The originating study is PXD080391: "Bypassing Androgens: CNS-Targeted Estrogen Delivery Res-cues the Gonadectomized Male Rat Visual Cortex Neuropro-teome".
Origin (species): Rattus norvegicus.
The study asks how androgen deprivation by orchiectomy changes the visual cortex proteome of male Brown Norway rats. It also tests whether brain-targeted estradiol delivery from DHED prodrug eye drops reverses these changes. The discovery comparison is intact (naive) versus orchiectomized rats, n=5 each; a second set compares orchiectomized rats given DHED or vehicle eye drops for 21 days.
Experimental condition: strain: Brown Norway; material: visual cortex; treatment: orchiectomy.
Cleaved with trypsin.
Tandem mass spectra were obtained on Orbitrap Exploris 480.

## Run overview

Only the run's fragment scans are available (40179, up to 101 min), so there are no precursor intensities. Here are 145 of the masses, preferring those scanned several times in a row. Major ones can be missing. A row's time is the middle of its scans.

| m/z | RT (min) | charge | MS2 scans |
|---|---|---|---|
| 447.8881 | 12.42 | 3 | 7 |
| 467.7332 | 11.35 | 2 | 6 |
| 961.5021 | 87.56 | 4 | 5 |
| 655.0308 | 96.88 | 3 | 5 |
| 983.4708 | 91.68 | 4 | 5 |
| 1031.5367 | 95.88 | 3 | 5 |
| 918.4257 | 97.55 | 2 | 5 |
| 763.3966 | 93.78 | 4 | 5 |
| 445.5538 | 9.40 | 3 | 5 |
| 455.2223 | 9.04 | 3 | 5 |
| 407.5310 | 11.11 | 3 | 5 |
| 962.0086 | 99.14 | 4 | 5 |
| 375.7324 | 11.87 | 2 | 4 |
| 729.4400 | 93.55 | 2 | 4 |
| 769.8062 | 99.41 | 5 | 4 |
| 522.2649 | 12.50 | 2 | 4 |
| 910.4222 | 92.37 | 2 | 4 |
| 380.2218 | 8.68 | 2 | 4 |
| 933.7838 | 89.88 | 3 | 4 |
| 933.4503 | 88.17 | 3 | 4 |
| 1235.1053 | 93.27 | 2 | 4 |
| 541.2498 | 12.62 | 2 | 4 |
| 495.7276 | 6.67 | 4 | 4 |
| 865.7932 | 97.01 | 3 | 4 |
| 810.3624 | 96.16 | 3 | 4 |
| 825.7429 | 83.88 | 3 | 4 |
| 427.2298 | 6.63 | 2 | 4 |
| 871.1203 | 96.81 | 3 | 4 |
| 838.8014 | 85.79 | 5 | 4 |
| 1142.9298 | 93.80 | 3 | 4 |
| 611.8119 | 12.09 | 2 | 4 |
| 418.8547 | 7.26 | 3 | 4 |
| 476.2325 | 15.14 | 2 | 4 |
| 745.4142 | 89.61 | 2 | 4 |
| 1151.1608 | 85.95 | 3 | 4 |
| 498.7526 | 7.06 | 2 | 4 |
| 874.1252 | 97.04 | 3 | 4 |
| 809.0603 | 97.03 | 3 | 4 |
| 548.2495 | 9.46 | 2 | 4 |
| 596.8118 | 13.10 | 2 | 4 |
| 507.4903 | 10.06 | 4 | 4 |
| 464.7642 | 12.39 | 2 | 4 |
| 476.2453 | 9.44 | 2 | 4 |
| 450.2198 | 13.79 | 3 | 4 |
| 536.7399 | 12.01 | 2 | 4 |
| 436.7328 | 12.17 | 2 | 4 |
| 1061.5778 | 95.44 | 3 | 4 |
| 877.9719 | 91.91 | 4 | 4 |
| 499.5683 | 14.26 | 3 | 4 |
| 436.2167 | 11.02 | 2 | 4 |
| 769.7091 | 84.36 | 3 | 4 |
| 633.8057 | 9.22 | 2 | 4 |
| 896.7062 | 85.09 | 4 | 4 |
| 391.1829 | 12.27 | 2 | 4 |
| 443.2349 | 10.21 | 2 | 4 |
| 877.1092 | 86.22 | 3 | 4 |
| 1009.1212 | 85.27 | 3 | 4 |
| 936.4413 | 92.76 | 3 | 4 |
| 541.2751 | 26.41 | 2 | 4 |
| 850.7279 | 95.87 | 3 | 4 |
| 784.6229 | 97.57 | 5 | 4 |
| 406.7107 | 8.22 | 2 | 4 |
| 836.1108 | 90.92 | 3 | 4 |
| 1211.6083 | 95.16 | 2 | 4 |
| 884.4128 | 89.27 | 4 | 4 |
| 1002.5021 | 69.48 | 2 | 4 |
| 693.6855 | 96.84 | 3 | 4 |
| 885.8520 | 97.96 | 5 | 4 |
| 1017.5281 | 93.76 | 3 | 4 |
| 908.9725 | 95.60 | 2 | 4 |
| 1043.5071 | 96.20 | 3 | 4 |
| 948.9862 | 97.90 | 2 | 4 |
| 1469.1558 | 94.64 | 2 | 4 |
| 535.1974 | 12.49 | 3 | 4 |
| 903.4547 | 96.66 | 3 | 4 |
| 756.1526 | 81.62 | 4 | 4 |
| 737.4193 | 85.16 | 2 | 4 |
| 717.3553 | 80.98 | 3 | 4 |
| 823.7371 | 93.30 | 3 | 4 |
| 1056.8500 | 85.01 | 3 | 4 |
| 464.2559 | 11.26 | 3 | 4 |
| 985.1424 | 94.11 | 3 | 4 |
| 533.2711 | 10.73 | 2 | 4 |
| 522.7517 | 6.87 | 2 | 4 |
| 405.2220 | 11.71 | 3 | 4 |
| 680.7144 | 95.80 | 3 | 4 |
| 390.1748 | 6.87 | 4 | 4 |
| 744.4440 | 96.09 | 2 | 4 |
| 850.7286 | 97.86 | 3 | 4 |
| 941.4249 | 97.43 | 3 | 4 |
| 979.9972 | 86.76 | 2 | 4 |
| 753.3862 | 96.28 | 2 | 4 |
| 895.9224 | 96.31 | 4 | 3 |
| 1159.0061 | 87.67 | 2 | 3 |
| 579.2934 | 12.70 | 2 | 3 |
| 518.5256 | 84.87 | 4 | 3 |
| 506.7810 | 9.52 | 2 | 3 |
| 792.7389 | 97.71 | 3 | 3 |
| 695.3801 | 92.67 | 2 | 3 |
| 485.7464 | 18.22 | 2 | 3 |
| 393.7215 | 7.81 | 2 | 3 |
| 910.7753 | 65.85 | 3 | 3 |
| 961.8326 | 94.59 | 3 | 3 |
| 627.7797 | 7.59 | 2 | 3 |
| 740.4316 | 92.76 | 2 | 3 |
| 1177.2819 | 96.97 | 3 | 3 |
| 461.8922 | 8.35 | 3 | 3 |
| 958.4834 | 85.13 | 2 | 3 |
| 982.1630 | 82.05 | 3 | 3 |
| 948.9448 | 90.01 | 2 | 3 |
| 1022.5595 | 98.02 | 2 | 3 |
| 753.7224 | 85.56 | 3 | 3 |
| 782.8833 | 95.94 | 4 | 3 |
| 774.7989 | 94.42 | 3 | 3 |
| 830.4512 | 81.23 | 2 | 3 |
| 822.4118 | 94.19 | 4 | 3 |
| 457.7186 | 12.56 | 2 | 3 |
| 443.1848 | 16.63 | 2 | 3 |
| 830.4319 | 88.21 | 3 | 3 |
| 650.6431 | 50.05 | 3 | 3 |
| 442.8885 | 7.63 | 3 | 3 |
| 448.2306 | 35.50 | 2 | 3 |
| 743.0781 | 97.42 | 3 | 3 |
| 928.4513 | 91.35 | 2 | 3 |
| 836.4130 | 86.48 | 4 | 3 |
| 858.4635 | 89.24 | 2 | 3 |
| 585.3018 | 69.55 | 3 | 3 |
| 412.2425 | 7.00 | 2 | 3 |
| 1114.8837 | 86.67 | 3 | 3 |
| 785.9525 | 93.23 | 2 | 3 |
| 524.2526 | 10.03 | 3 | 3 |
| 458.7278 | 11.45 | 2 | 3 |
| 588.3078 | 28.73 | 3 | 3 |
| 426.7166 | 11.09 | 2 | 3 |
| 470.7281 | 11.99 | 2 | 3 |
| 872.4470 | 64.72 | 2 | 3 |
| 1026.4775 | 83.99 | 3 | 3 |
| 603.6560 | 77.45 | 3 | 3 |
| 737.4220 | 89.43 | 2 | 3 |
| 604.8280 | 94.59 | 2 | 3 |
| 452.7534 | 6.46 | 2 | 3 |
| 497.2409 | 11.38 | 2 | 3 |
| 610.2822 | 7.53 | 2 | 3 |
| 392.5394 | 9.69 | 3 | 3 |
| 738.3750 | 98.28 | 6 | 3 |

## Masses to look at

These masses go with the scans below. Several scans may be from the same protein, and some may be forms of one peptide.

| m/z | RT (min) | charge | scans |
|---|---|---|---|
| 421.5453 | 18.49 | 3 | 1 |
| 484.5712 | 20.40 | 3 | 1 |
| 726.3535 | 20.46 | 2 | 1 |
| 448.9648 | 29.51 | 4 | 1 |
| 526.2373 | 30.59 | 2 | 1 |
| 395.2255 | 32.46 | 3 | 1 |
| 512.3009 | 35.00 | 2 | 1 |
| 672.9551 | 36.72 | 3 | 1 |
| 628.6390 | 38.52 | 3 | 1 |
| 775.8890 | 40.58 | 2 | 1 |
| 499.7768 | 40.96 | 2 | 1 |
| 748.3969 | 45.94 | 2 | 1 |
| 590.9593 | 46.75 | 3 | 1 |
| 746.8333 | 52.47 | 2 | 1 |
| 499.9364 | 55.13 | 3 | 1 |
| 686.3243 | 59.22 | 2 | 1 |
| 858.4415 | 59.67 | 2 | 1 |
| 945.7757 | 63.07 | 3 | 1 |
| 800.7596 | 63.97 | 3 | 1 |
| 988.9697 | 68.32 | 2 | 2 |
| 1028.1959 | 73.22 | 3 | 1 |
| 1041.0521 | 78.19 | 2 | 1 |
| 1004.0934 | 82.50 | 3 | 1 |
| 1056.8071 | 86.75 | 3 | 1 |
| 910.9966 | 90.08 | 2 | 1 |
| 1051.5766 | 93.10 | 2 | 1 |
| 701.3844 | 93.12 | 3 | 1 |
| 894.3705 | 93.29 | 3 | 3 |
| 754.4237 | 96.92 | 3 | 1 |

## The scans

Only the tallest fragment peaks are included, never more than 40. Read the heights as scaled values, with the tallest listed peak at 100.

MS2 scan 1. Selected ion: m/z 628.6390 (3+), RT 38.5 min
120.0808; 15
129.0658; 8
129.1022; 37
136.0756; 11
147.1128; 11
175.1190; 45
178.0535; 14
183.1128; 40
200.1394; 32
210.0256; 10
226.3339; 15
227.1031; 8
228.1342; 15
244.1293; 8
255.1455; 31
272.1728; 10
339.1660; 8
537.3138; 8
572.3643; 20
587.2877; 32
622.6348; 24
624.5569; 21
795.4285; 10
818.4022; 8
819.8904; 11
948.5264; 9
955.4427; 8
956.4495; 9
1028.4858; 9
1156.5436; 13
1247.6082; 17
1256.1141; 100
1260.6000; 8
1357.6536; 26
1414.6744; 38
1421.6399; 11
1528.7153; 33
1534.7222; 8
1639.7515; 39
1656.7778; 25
Candidate: QVQNGPSPEEMDIQRR 99%
Peak labels: 175.1190 y1, 572.3643 y4, 587.2877 y9 2+, 1260.6000 y10, 1357.6536 y11, 1414.6744 y12, 1528.7153 y13, 1656.7778 y14, 228.1342 b2, 1156.5436 y9-NH3, 1639.7515 y14-NH3, 819.8904 y14-H2O 2+, 339.1660 b3-NH3, 200.1394 a2, 622.6348 precursor-H2O 3+, 227.1031 int PE

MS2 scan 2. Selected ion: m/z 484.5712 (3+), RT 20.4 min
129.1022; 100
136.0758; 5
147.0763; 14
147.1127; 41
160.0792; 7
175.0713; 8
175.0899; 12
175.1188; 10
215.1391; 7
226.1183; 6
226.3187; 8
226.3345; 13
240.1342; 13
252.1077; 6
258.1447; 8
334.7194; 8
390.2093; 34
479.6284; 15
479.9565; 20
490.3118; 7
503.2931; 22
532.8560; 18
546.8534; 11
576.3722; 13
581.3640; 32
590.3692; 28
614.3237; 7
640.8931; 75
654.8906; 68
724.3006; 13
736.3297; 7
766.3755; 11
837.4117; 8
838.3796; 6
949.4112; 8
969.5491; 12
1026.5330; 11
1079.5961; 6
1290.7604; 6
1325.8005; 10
Candidate: SSGGHPGSGPQLGTGR 90%
Peak labels: 175.1188 y1, 390.2093 y4, 503.2931 y5, 1026.5330 y11, 175.0713 b2, 724.3006 b9, 949.4112 b11, 614.3237 y6-NH3, 147.0763 a2

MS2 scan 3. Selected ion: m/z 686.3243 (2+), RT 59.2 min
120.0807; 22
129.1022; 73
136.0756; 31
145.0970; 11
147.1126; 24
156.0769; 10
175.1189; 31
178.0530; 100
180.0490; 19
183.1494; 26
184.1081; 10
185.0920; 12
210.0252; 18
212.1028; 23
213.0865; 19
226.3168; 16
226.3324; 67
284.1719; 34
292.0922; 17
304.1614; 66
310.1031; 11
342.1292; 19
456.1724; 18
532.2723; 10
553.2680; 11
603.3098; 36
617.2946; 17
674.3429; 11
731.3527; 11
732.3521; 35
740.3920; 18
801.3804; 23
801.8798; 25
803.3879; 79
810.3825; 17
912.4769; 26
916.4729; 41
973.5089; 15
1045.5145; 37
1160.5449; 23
Candidate: NPDELAEALDER 99%
Peak labels: 175.1189 y1, 304.1614 y2, 532.2723 y4, 603.3098 y5, 732.3521 y6, 803.3879 y7, 916.4729 y8, 1045.5145 y9, 1160.5449 y10, 212.1028 b2, 456.1724 b4, 310.1031 b3-NH3, 184.1081 a2, 342.1292 int PDE

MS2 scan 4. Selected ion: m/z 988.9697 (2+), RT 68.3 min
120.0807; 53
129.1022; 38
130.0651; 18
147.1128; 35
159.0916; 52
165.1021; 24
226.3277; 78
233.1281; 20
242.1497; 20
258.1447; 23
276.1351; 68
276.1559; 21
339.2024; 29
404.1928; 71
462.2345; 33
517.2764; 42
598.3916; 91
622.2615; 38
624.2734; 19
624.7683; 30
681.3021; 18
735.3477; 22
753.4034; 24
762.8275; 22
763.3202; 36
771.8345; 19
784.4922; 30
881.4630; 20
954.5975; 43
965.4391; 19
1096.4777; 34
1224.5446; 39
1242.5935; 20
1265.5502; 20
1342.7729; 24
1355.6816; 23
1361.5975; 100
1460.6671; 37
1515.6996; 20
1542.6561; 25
Candidate: FQQLVHQMTELC[Carbamidomethyl]WEK 99%
Peak labels: 147.1128 y1, 276.1559 y2, 462.2345 y3, 622.2615 y4, 735.3477 y5, 965.4391 y7, 1096.4777 y8, 1224.5446 y9, 1361.5975 y10, 681.3021 y10 2+, 1460.6671 y11, 276.1351 b2, 404.1928 b3, 517.2764 b4, 753.4034 b6, 881.4630 b7, 1242.5935 b10, 1355.6816 b11, 1515.6996 b12, 129.1022 y1-H2O, 258.1447 y2-H2O, 242.1497 int QL, 120.0807 immonium F, 159.0916 immonium W

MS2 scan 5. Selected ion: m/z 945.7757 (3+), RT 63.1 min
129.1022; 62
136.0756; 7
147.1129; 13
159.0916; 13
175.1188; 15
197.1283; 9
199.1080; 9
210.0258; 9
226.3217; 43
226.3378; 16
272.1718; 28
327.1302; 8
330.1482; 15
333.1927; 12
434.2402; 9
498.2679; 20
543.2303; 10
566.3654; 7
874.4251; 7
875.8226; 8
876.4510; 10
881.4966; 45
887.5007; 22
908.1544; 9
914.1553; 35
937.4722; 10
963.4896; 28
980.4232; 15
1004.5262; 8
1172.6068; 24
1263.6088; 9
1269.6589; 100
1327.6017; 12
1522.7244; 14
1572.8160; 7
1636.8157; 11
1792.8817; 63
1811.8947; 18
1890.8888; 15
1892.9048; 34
Candidate: MPTFESEETKDAEAPPAQNSQLTWK 90%
Peak labels: 147.1129 y1, 333.1927 y2, 434.2402 y3, 876.4510 y7, 1172.6068 y10, 1269.6589 y11, 330.1482 b3, 129.1022 y1-H2O, 159.0916 immonium W

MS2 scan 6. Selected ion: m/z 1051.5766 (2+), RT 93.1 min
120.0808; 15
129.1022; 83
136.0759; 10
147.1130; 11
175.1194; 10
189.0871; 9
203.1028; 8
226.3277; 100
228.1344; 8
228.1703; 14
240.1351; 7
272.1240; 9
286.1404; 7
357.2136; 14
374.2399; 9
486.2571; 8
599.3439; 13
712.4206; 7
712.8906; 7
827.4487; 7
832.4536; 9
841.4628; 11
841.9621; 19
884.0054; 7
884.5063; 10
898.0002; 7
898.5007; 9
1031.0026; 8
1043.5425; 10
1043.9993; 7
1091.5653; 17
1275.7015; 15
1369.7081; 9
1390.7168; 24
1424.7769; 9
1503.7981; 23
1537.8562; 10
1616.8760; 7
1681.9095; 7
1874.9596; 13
Candidate: VKEEIIDAIRQELSGISTT 90%
Peak labels: 1091.5653 y10, 1275.7015 y12, 1390.7168 y13, 1503.7981 y14, 1616.8760 y15, 1874.9596 y17, 228.1703 b2, 357.2136 b3, 486.2571 b4, 599.3439 b5, 712.4206 b6, 827.4487 b7, 898.5007 b8, 1424.7769 b12, 712.8906 b12 2+, 1537.8562 b13, 1681.9095 b15, 841.4628 b15 2+, 898.0002 b16 2+, 203.1028 y2-H2O, 832.4536 b15-H2O 2+, 189.0871 int ST, 841.9621 b15 2+ isotope

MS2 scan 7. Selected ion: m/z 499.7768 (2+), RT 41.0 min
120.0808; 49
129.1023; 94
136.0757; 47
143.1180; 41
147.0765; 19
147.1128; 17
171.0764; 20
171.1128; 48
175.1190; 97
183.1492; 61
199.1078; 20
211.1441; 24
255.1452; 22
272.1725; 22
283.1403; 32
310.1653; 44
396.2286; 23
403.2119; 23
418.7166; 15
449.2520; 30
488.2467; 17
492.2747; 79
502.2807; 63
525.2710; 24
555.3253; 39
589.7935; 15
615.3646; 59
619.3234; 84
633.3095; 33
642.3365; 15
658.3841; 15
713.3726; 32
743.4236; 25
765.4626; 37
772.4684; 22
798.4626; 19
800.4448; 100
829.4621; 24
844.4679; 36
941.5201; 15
Candidate: TPGQIVMPR 99%
Peak labels: 175.1190 y1, 272.1725 y2, 403.2119 y3, 502.2807 y4, 615.3646 y5, 743.4236 y6, 800.4448 y7, 449.2520 y8 2+, 199.1078 b2, 255.1452 y2-NH3, 171.1128 a2, 283.1403 int PGQ

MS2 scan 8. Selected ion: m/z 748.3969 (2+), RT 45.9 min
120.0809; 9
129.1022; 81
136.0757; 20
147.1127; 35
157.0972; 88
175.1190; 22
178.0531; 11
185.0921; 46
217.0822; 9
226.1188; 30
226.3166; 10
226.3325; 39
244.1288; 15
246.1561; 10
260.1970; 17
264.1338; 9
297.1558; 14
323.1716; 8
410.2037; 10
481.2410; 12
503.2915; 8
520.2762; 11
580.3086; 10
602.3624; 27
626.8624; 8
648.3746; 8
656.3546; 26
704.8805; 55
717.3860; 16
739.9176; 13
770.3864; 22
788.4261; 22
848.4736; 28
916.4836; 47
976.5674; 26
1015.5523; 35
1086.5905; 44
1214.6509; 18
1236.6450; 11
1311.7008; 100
Candidate: SPPQAVQADVSLQR 99%
Peak labels: 175.1190 y1, 503.2915 y4, 602.3624 y5, 717.3860 y6, 788.4261 y7, 916.4836 y8, 1015.5523 y9, 1086.5905 y10, 1214.6509 y11, 1311.7008 y12, 656.3546 y12 2+, 704.8805 y13 2+, 185.0921 b2, 410.2037 b4, 481.2410 b5, 580.3086 b6, 264.1338 b3-H2O, 157.0972 a2, 226.1188 int PQ, 297.1558 int PQA, 323.1716 int PPQ
Looks chimeric with: KDYLKTDISTALK [z=2] - 147.1127 y1, 244.1288 b2, 260.1970 y2, 520.2762 b4, 648.3746 b5, 848.4736 y8, 976.5674 y9, 1236.6450 b11

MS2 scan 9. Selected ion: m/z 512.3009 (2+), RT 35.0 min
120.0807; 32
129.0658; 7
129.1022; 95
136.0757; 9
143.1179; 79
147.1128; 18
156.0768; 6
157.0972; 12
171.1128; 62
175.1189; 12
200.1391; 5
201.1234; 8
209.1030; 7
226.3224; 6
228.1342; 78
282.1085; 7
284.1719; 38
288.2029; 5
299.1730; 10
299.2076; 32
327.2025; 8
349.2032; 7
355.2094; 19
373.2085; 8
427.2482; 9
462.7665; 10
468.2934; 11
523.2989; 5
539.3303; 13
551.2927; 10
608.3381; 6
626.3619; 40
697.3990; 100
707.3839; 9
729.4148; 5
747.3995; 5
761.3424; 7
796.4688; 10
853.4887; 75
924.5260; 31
Candidate: not identified

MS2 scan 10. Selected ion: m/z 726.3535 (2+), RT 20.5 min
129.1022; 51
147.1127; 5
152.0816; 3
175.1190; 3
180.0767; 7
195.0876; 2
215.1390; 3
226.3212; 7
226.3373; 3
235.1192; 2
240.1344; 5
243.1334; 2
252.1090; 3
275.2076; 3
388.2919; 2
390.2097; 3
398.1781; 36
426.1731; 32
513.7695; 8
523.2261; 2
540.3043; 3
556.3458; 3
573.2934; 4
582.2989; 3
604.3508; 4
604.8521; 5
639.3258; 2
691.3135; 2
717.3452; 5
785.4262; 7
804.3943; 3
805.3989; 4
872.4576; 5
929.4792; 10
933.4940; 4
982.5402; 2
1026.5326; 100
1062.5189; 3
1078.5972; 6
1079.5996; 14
Same neutral mass as scan 2, at another charge and at about the same time. The peaks in common include scan 2's y1, y4 and y11.
Candidate: SSGGHPGSGPQLGTGR 99%
Peak labels: 175.1190 y1, 390.2097 y4, 785.4262 y8, 872.4576 y9, 929.4792 y10, 1026.5326 y11, 513.7695 y11 2+, 582.2989 y12 2+, 639.3258 y14 2+, 426.1731 b5, 523.2261 b6, 573.2934 y12-H2O 2+, 398.1781 a5, 717.3452 precursor-H2O 2+, 195.0876 int GH, 235.1192 int HP, 252.1090 int GGH

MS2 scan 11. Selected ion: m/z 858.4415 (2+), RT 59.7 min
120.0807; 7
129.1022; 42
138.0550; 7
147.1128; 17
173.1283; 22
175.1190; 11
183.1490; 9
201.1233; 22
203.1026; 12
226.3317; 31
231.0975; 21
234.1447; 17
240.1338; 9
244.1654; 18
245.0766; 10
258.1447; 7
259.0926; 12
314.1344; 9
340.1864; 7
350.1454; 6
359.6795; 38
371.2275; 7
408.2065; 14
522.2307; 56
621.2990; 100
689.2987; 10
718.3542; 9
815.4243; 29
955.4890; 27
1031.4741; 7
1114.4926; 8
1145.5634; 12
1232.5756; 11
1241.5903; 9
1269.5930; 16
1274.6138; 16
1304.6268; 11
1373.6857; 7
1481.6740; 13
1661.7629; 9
Candidate: SLLGLSNSEPNGSIEAK 90%
Peak labels: 147.1128 y1, 815.4243 y8, 1232.5756 y12, 201.1233 b2, 371.2275 b4, 129.1022 y1-H2O, 173.1283 a2
Looks chimeric with: RSYDVPPPPMEPDHPFYSNISK [z=3] - 234.1447 y2, 522.2307 b4, 621.2990 b5, 718.3542 b6, 955.4890 y8, 1269.5930 b11, 1304.6268 y11, 1481.6740 b13, 1661.7629 y14

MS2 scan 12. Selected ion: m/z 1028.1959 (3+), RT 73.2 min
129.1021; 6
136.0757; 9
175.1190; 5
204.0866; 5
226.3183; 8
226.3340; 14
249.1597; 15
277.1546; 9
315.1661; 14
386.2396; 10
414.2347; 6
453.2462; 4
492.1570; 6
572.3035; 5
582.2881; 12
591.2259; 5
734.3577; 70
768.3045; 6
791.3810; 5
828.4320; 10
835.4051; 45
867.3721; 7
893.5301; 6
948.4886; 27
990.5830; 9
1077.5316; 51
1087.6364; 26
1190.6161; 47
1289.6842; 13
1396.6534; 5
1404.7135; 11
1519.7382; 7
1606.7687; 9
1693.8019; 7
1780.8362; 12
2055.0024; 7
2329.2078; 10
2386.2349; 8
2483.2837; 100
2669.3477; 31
Candidate: SGLGVGEPGPLGGSGAGESQMGLPPPPASLRPR 90%
Peak labels: 175.1190 y1, 893.5301 y8, 990.5830 y9, 1087.6364 y10, 2329.2078 y24, 2386.2349 y25, 2483.2837 y26, 2669.3477 y28, 315.1661 b4, 414.2347 b5, 1404.7135 y30-NH3 2+, 453.2462 b6-H2O, 582.2881 b7-H2O, 386.2396 a5

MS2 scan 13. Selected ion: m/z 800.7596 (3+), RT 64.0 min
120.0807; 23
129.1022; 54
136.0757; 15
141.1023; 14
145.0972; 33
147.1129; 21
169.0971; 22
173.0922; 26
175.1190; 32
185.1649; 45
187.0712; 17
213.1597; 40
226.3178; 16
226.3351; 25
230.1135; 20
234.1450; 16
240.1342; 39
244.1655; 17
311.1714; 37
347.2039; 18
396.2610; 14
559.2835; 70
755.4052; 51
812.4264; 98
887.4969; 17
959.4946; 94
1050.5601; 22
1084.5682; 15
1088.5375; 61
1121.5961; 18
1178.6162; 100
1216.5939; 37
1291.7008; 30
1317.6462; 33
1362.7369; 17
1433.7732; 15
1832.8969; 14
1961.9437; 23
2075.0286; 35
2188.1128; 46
Candidate: LVIIEGDLERTEERAELAESK 90%
Peak labels: 147.1129 y1, 234.1450 y2, 1832.8969 y16, 1961.9437 y17, 2075.0286 y18, 2188.1128 y19, 213.1597 b2, 129.1022 y1-H2O, 173.0922 y3-H2O 2+, 185.1649 a2
Looks chimeric with: APAAIGAYSQAVLVDR [z=2] - 169.0971 b2, 175.1190 y1, 240.1342 b3, 311.1714 b4, 887.4969 y8, 1050.5601 y9, 1121.5961 y10, 1178.6162 y11, 1291.7008 y12, 1362.7369 y13, 1433.7732 y14

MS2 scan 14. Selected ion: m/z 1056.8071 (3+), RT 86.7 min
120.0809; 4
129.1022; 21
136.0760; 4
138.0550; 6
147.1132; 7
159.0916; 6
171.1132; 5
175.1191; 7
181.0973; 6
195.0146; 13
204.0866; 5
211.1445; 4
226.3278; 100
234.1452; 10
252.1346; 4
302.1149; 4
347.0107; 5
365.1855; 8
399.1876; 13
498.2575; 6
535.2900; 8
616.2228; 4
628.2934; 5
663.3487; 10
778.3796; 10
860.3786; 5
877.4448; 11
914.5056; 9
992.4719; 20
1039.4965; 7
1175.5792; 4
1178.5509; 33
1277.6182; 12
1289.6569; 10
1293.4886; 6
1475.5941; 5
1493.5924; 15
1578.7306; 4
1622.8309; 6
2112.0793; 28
Candidate: SSGDGTEWDKDDLSPTAEVWDVDQGLMSK 90%
Peak labels: 147.1132 y1, 234.1452 y2, 365.1855 y3, 535.2900 y5, 663.3487 y6, 778.3796 y7, 877.4448 y8, 992.4719 y9, 1178.5509 y10, 1277.6182 y11, 1293.4886 b12, 1493.5924 b14, 129.1022 y1-H2O, 616.2228 b7-H2O, 1475.5941 b14-H2O, 399.1876 int PTAE, 498.2575 int PTAEV, 159.0916 immonium W

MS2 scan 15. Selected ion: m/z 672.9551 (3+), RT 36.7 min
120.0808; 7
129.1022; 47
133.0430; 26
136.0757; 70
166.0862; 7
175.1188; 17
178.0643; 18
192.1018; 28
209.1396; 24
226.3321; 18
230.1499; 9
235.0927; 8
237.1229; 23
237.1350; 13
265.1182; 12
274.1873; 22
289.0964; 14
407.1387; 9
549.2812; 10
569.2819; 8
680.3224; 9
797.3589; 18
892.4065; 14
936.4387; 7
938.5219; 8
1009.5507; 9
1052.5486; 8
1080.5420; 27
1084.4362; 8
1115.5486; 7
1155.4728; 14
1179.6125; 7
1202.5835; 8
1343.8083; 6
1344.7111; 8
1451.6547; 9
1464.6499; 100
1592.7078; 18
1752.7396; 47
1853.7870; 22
Candidate: YTC[Carbamidomethyl]QPC[Carbamidomethyl]RDQQMLC[Carbamidomethyl]TR 99%
Peak labels: 175.1188 y1, 549.2812 y4, 680.3224 y5, 936.4387 y7, 1464.6499 y11, 1592.7078 y12, 1752.7396 y13, 1853.7870 y14, 265.1182 b2, 407.1387 b3-H2O, 237.1229 a2, 289.0964 int C[Carbamidomethyl]Q, 133.0430 immonium C(cam), 136.0757 immonium Y

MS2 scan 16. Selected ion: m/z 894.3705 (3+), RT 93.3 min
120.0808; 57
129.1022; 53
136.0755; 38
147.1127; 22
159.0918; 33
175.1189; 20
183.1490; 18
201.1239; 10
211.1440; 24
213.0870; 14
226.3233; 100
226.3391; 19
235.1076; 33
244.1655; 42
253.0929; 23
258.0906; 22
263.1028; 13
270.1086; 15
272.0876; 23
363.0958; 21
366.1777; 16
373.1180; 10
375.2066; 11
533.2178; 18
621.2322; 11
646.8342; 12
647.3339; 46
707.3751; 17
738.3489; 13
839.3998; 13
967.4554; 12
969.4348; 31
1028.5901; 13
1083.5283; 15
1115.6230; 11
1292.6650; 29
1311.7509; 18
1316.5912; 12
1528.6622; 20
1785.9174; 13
Candidate: DFGWDPC[Carbamidomethyl]FQPDGYEQTYAEMPK 90%
Peak labels: 147.1127 y1, 244.1655 y2, 375.2066 y3, 738.3489 y6, 839.3998 y7, 967.4554 y8, 1316.5912 y11, 1528.6622 y13, 263.1028 b2, 621.2322 b5, 129.1022 y1-H2O, 235.1076 a2, 270.1086 int PDG, 373.1180 int DPC[Carbamidomethyl], 533.2178 int PC[Carbamidomethyl]FQ, 120.0808 immonium F, 136.0755 immonium Y, 159.0918 immonium W

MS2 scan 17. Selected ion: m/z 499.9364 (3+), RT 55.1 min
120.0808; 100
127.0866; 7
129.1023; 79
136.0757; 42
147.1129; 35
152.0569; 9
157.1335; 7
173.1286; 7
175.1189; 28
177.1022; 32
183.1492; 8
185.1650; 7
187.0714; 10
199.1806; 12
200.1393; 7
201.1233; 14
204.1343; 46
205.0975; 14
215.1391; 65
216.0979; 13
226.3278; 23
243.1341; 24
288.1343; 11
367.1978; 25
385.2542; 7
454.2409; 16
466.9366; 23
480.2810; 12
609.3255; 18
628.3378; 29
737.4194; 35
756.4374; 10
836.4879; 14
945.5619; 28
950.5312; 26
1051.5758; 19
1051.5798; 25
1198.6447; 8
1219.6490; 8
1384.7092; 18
Candidate: IEGFTNVKELYGK 99%
Peak labels: 147.1129 y1, 204.1343 y2, 367.1978 y3, 480.2810 y4, 609.3255 y5, 737.4194 y6, 836.4879 y7, 950.5312 y8, 1051.5798 y9, 1198.6447 y10, 628.3378 y11 2+, 1384.7092 y12, 243.1341 b2, 129.1023 y1-H2O, 215.1391 a2, 177.1022 int GF-CO, 187.0714 int EG, 205.0975 int GF, 216.0979 int TN, 120.0808 immonium F, 136.0757 immonium Y

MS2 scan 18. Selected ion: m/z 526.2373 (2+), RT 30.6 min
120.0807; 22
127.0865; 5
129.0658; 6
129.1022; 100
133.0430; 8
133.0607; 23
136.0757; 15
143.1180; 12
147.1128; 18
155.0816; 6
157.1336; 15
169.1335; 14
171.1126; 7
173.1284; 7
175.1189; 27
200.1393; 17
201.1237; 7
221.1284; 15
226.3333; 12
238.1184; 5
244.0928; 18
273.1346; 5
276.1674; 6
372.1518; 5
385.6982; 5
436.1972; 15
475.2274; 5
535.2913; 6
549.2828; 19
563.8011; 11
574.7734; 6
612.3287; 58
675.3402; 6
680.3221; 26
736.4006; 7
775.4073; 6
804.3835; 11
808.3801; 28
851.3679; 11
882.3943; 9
Relative to scan 15, the neutral mass is about 965.38 Da lighter. The peaks in common include scan 15's y1, y4 and y5.
Candidate: DQQMLC[Carbamidomethyl]TR 99%
Peak labels: 175.1189 y1, 276.1674 y2, 436.1972 y3, 549.2828 y4, 680.3221 y5, 808.3801 y6, 244.0928 b2, 372.1518 b3, 133.0430 immonium C(cam)

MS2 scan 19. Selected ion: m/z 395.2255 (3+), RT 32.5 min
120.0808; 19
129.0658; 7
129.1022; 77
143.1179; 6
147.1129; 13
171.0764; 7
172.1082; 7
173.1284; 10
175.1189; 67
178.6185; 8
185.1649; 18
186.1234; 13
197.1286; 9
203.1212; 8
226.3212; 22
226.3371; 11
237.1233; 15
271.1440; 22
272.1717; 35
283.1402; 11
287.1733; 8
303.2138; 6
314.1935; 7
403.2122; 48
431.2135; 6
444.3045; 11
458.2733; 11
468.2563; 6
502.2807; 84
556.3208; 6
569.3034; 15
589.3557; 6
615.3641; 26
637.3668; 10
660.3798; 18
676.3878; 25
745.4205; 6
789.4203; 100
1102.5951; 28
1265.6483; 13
Relative to scan 7, the neutral mass is about 185.12 Da heavier. Shared peaks include that scan's y1, y2, y3, y4 and y5.
Candidate: GKTPGQIVMPR 99%
Peak labels: 175.1189 y1, 272.1717 y2, 403.2122 y3, 502.2807 y4, 615.3641 y5, 186.1234 b2, 287.1733 b3, 569.3034 b6, 283.1402 int PGQ

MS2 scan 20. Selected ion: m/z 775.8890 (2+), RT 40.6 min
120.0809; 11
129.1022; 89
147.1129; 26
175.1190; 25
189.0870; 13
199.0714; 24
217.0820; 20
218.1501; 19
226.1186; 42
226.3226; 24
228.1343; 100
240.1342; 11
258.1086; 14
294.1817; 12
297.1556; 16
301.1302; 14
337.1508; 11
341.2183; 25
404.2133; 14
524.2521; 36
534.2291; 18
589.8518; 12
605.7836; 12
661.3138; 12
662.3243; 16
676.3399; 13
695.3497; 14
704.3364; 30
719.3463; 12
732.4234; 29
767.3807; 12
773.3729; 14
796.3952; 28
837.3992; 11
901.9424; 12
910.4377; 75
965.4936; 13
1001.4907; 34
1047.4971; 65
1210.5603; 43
Candidate: INIYHNTASNTFR 99%
Peak labels: 175.1190 y1, 695.3497 y6, 796.3952 y7, 910.4377 y8, 1047.4971 y9, 524.2521 y9 2+, 1210.5603 y10, 605.7836 y10 2+, 662.3243 y11 2+, 719.3463 y12 2+, 228.1343 b2, 341.2183 b3, 767.3807 precursor-NH3 2+, 301.1302 int YH, 120.0809 immonium F

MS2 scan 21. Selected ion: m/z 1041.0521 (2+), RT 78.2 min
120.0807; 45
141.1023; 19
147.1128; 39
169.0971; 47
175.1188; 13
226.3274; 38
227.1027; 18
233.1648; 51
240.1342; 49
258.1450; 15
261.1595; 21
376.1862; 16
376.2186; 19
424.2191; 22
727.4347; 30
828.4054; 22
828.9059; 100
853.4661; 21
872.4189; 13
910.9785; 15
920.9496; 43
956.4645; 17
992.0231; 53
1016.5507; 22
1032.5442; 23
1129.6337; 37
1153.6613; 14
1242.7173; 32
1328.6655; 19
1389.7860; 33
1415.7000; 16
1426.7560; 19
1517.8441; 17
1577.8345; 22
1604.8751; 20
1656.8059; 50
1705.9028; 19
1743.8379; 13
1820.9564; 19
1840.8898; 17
Candidate: FIDTSQFILNRLEQTQK 99%
Peak labels: 147.1128 y1, 376.2186 y3, 1016.5507 y8, 1129.6337 y9, 1242.7173 y10, 1389.7860 y11, 1517.8441 y12, 1604.8751 y13, 1820.9564 y15, 910.9785 y15 2+, 261.1595 b2, 376.1862 b3, 1577.8345 b13, 1705.9028 b14, 258.1450 y2-NH3, 233.1648 a2, 1032.5442 precursor-NH3 2+, 120.0807 immonium F

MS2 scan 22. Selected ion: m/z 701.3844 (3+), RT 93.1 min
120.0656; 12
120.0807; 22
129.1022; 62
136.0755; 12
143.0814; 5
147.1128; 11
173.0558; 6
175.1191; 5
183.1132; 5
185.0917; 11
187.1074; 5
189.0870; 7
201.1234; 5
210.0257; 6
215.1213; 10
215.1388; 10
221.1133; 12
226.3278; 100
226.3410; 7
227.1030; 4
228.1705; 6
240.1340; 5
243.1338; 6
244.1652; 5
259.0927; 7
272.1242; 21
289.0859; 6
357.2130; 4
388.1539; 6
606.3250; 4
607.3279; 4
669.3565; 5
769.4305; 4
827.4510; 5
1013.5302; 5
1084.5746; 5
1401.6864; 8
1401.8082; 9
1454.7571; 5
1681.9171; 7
The same neutral mass as scan 6, at another charge and at about the same time. Recurring here: scan 6's b2, b3, b7 and b15.
Candidate: VKEEIIDAIRQELSGISTT 90%
Peak labels: 120.0656 y1, 221.1133 y2, 228.1705 b2, 357.2130 b3, 827.4510 b7, 769.4305 b13 2+, 1681.9171 b15

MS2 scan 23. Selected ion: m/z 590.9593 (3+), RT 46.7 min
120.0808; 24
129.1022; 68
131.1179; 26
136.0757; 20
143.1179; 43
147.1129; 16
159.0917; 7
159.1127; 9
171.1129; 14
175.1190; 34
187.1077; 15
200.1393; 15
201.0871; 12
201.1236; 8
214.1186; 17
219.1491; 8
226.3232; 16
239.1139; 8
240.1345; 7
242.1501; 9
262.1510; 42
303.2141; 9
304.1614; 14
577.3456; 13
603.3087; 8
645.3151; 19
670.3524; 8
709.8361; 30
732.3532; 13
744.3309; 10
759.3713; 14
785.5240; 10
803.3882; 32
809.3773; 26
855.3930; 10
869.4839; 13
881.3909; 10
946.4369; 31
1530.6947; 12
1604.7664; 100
Against scan 3, this peptide measures about 399.22 Da heavier. Shared peaks include that scan's y1, y2, y5, y6 and y7. Shifted by that mass: scan 3's b4 to 855.3930 (b7 here).
Candidate: DKRNPDELAEALDER 90%
Peak labels: 175.1190 y1, 304.1614 y2, 603.3087 y5, 732.3532 y6, 803.3882 y7, 855.3930 b7

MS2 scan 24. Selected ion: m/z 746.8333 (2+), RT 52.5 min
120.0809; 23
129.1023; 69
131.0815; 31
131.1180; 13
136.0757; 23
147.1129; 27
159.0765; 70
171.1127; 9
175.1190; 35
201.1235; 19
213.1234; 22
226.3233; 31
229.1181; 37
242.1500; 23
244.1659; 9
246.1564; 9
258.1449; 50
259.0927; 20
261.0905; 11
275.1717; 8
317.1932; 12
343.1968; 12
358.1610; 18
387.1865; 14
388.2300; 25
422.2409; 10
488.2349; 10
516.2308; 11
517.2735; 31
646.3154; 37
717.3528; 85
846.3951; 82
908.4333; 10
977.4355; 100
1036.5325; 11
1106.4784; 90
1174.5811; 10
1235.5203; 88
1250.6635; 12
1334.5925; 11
Candidate: SAVEEMEAEEAAAR 99%
Peak labels: 175.1190 y1, 246.1564 y2, 317.1932 y3, 388.2300 y4, 517.2735 y5, 646.3154 y6, 717.3528 y7, 846.3951 y8, 977.4355 y9, 1106.4784 y10, 1235.5203 y11, 1334.5925 y12, 159.0765 b2, 258.1449 b3, 387.1865 b4, 516.2308 b5, 131.0815 a2, 488.2349 a5, 171.1127 int AV, 201.1235 int VE-CO, 229.1181 int VE, 259.0927 int EE, 261.0905 int EM, 358.1610 int VEE
Looks chimeric with: LQTLKEELDFQK [z=2] - 147.1129 y1, 242.1500 b2, 275.1717 y2, 343.1968 b3, 422.2409 y3, 908.4333 y7, 1036.5325 y8, 1250.6635 y10

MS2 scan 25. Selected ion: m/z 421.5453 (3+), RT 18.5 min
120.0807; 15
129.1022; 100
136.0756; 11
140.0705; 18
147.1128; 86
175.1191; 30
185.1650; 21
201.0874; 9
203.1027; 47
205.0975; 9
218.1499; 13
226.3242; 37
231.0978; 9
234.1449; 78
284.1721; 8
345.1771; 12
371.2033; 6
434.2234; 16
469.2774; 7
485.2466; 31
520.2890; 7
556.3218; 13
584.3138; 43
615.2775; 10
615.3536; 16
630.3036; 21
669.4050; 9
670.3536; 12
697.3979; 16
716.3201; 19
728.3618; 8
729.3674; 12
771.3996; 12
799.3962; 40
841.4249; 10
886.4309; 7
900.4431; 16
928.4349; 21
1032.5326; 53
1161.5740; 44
Candidate: TEERAELAESK 99%
Peak labels: 147.1128 y1, 234.1449 y2, 434.2234 y4, 1032.5326 y9, 1161.5740 y10, 231.0978 b2, 716.3201 b6, 900.4431 b8, 129.1022 y1-H2O, 345.1771 y3-H2O, 203.1027 a2, 201.0874 int AE

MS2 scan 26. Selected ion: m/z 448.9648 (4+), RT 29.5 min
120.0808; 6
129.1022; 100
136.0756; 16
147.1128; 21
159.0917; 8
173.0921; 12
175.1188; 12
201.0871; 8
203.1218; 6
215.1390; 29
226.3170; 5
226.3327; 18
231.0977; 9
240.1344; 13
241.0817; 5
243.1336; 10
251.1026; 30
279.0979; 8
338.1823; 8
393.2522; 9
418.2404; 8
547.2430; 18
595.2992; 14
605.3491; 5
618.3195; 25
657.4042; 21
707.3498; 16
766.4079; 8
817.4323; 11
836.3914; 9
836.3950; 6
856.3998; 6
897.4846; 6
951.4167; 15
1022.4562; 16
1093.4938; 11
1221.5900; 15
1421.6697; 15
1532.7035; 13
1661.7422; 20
Candidate: LEEAEKAADESERGMK 99%
Peak labels: 147.1128 y1, 707.3498 y6, 836.3914 y7, 951.4167 y8, 1022.4562 y9, 1093.4938 y10, 1221.5900 y11, 1421.6697 y13, 243.1336 b2, 129.1022 y1-H2O, 1532.7035 y14-H2O, 1661.7422 y15-H2O, 215.1390 a2

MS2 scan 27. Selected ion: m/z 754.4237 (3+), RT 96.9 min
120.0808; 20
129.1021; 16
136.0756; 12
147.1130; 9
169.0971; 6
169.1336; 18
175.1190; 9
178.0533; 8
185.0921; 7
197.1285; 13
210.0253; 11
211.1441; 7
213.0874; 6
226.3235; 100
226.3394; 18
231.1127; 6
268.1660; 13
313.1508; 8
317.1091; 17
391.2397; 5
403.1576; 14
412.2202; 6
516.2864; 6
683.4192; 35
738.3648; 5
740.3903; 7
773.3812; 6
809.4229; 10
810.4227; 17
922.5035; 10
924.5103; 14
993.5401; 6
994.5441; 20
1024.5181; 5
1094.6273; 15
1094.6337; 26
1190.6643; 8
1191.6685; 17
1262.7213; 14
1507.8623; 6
Candidate: EFQASPLLLPAPSQVPQLLGR 90%
Peak labels: 175.1190 y1, 683.4192 y6, 1094.6337 y10, 1262.7213 y12, 773.3812 b7, 120.0808 immonium F
Looks chimeric with: SNDPVALAFAEMLK [z=2] - 147.1130 y1, 317.1091 b3, 391.2397 y3, 809.4229 y7, 922.5035 y8, 993.5401 y9

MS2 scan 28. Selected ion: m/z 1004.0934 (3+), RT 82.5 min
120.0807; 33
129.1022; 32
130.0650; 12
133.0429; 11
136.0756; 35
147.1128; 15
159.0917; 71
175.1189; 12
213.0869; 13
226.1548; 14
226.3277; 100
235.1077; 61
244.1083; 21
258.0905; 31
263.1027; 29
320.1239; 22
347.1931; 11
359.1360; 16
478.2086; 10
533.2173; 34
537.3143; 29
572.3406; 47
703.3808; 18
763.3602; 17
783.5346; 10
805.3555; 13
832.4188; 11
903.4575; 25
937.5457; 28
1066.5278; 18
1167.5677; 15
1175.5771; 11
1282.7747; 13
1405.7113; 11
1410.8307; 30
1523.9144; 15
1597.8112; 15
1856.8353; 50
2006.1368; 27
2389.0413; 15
Candidate: DFGWDPC[Carbamidomethyl]FQPDGYEQTYAEMPKAEK at M+1 98%
Peak labels: 147.1128 y1, 347.1931 y3, 572.3406 y5, 703.3808 y6, 832.4188 y7, 903.4575 y8, 1066.5278 y9, 1167.5677 y10, 1856.8353 y16, 2389.0413 y20, 263.1027 b2, 320.1239 b3, 129.1022 y1-H2O, 235.1077 a2, 213.0869 int DP, 226.1548 int PK, 244.1083 int GW, 258.0905 int PC[Carbamidomethyl], 359.1360 int GWD, 533.2173 int PC[Carbamidomethyl]FQ, 120.0807 immonium F, 133.0429 immonium C(cam), 136.0756 immonium Y, 159.0917 immonium W

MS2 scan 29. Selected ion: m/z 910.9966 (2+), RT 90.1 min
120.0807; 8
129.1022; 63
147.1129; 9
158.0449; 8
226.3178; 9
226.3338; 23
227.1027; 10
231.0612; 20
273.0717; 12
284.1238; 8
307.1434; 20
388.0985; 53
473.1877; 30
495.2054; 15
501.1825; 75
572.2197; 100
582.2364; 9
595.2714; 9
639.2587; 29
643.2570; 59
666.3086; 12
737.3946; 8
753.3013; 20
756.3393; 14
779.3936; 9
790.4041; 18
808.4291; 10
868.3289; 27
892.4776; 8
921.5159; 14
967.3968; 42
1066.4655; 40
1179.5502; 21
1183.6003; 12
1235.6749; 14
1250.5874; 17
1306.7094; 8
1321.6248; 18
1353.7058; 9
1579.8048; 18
Candidate: LKPEGLYQLLAGFEDK 90%
Peak labels: 147.1129 y1, 595.2714 y5, 666.3086 y6, 779.3936 y7, 892.4776 y8, 1183.6003 y10, 1353.7058 y12, 1579.8048 y14, 790.4041 y14 2+, 129.1022 y1-H2O, 120.0807 immonium F
Looks chimeric with: GDTDQASNILASFGLSAR [z=2] - 737.3946 y7, 808.4291 y8, 921.5159 y9, 1235.6749 y12, 1306.7094 y13

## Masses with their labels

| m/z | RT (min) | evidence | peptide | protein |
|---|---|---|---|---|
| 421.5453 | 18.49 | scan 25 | TEERAELAESK | a variant or close relative of Tpm3 |
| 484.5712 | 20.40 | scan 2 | SSGGHPGSGPQLGTGR | Gipc1 |
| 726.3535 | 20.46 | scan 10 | SSGGHPGSGPQLGTGR | Gipc1 |
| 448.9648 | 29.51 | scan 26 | LEEAEKAADESERGMK | Tpm3 (or a close relative) |
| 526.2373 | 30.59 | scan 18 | DQQMLC[Carbamidomethyl]TR | Dkk3 |
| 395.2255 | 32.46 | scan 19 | GKTPGQIVMPR | Itpa |
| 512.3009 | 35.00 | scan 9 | no label | - |
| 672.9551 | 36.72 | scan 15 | YTC[Carbamidomethyl]QPC[Carbamidomethyl]RDQQMLC[Carbamidomethyl]TR | Dkk3 |
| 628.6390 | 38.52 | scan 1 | QVQNGPSPEEMDIQRR | Evl |
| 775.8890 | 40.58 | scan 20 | INIYHNTASNTFR | Evl |
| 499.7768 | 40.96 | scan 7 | TPGQIVMPR | Itpa |
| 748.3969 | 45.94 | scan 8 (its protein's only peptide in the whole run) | SPPQAVQADVSLQR | Ptprn (rests on one peptide) |
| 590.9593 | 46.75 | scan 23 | DKRNPDELAEALDER | Gipc1 |
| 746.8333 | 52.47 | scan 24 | SAVEEMEAEEAAAR | Dkk3 |
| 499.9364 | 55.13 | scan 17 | IEGFTNVKELYGK | Gipc1 |
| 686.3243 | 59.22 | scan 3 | NPDELAEALDER | Gipc1 |
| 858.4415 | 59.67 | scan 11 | SLLGLSNSEPNGSIEAK | Strn3 |
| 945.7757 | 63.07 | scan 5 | MPTFESEETKDAEAPPAQNSQLTWK | Strn3 |
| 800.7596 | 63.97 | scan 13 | LVIIEGDLERTEERAELAESK | a variant or close relative of Tpm3 |
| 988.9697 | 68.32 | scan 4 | FQQLVHQMTELC[Carbamidomethyl]WEK | Timm8a |
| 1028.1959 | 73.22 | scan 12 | SGLGVGEPGPLGGSGAGESQMGLPPPPASLRPR | Gipc1 |
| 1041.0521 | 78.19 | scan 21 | FIDTSQFILNRLEQTQK | Timm8a |
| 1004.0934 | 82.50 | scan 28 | DFGWDPC[Carbamidomethyl]FQPDGYEQTYAEMPKAEK at M+1 | Itpa |
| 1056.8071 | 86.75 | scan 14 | SSGDGTEWDKDDLSPTAEVWDVDQGLMSK | Strn3 |
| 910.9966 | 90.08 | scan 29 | LKPEGLYQLLAGFEDK | Itpa |
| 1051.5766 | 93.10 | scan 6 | VKEEIIDAIRQELSGISTT | Evl |
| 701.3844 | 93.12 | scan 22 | VKEEIIDAIRQELSGISTT | Evl |
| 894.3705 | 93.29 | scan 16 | DFGWDPC[Carbamidomethyl]FQPDGYEQTYAEMPK | Itpa |
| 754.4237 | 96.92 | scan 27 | EFQASPLLLPAPSQVPQLLGR | Ccdc22 |

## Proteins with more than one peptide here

- Scans 1, 6, 20 and 22: 3 peptides of Ena/VASP-like protein (Evl, O08719). These scans cover residues 42-54, 130-145 and 402-420 of its 420 residues.
- Scans 2, 3, 10, 12, 17 and 23: 5 peptides of PDZ domain-containing protein GIPC1 (Gipc1, Q9Z254). These scans cover residues 25-57, 73-85, 225-240 and 293-307 of its 333 residues.
- Scans 4 and 21: 2 peptides of Mitochondrial import inner membrane translocase subunit Tim8 A (Timm8a, Q9WVA1). These scans cover residues 32-46 and 70-86 of its 97 residues.
- Scans 5, 11 and 14: 3 peptides of Striatin-3 (Strn3, P58405). These scans cover residues 147-171, 200-216 and 319-347 of its 794 residues.
- Scans 7, 16, 19, 28 and 29: 5 peptides of Inosine triphosphate pyrophosphatase (Itpa, D3ZW55). These scans cover residues 95-110, 134-144 and 148-172 of its 198 residues.
- Scans 13, 25 and 26: 3 peptides of Tropomyosin alpha-3 chain (Tpm3, Q63610) or of its close relatives.
- Scans 15, 18 and 24: 3 peptides of Dickkopf WNT signaling pathway inhibitor 3 (Dkk3, A0ABK0L6Y5). These scans cover residues 67-80 and 166-180 of its 376 residues.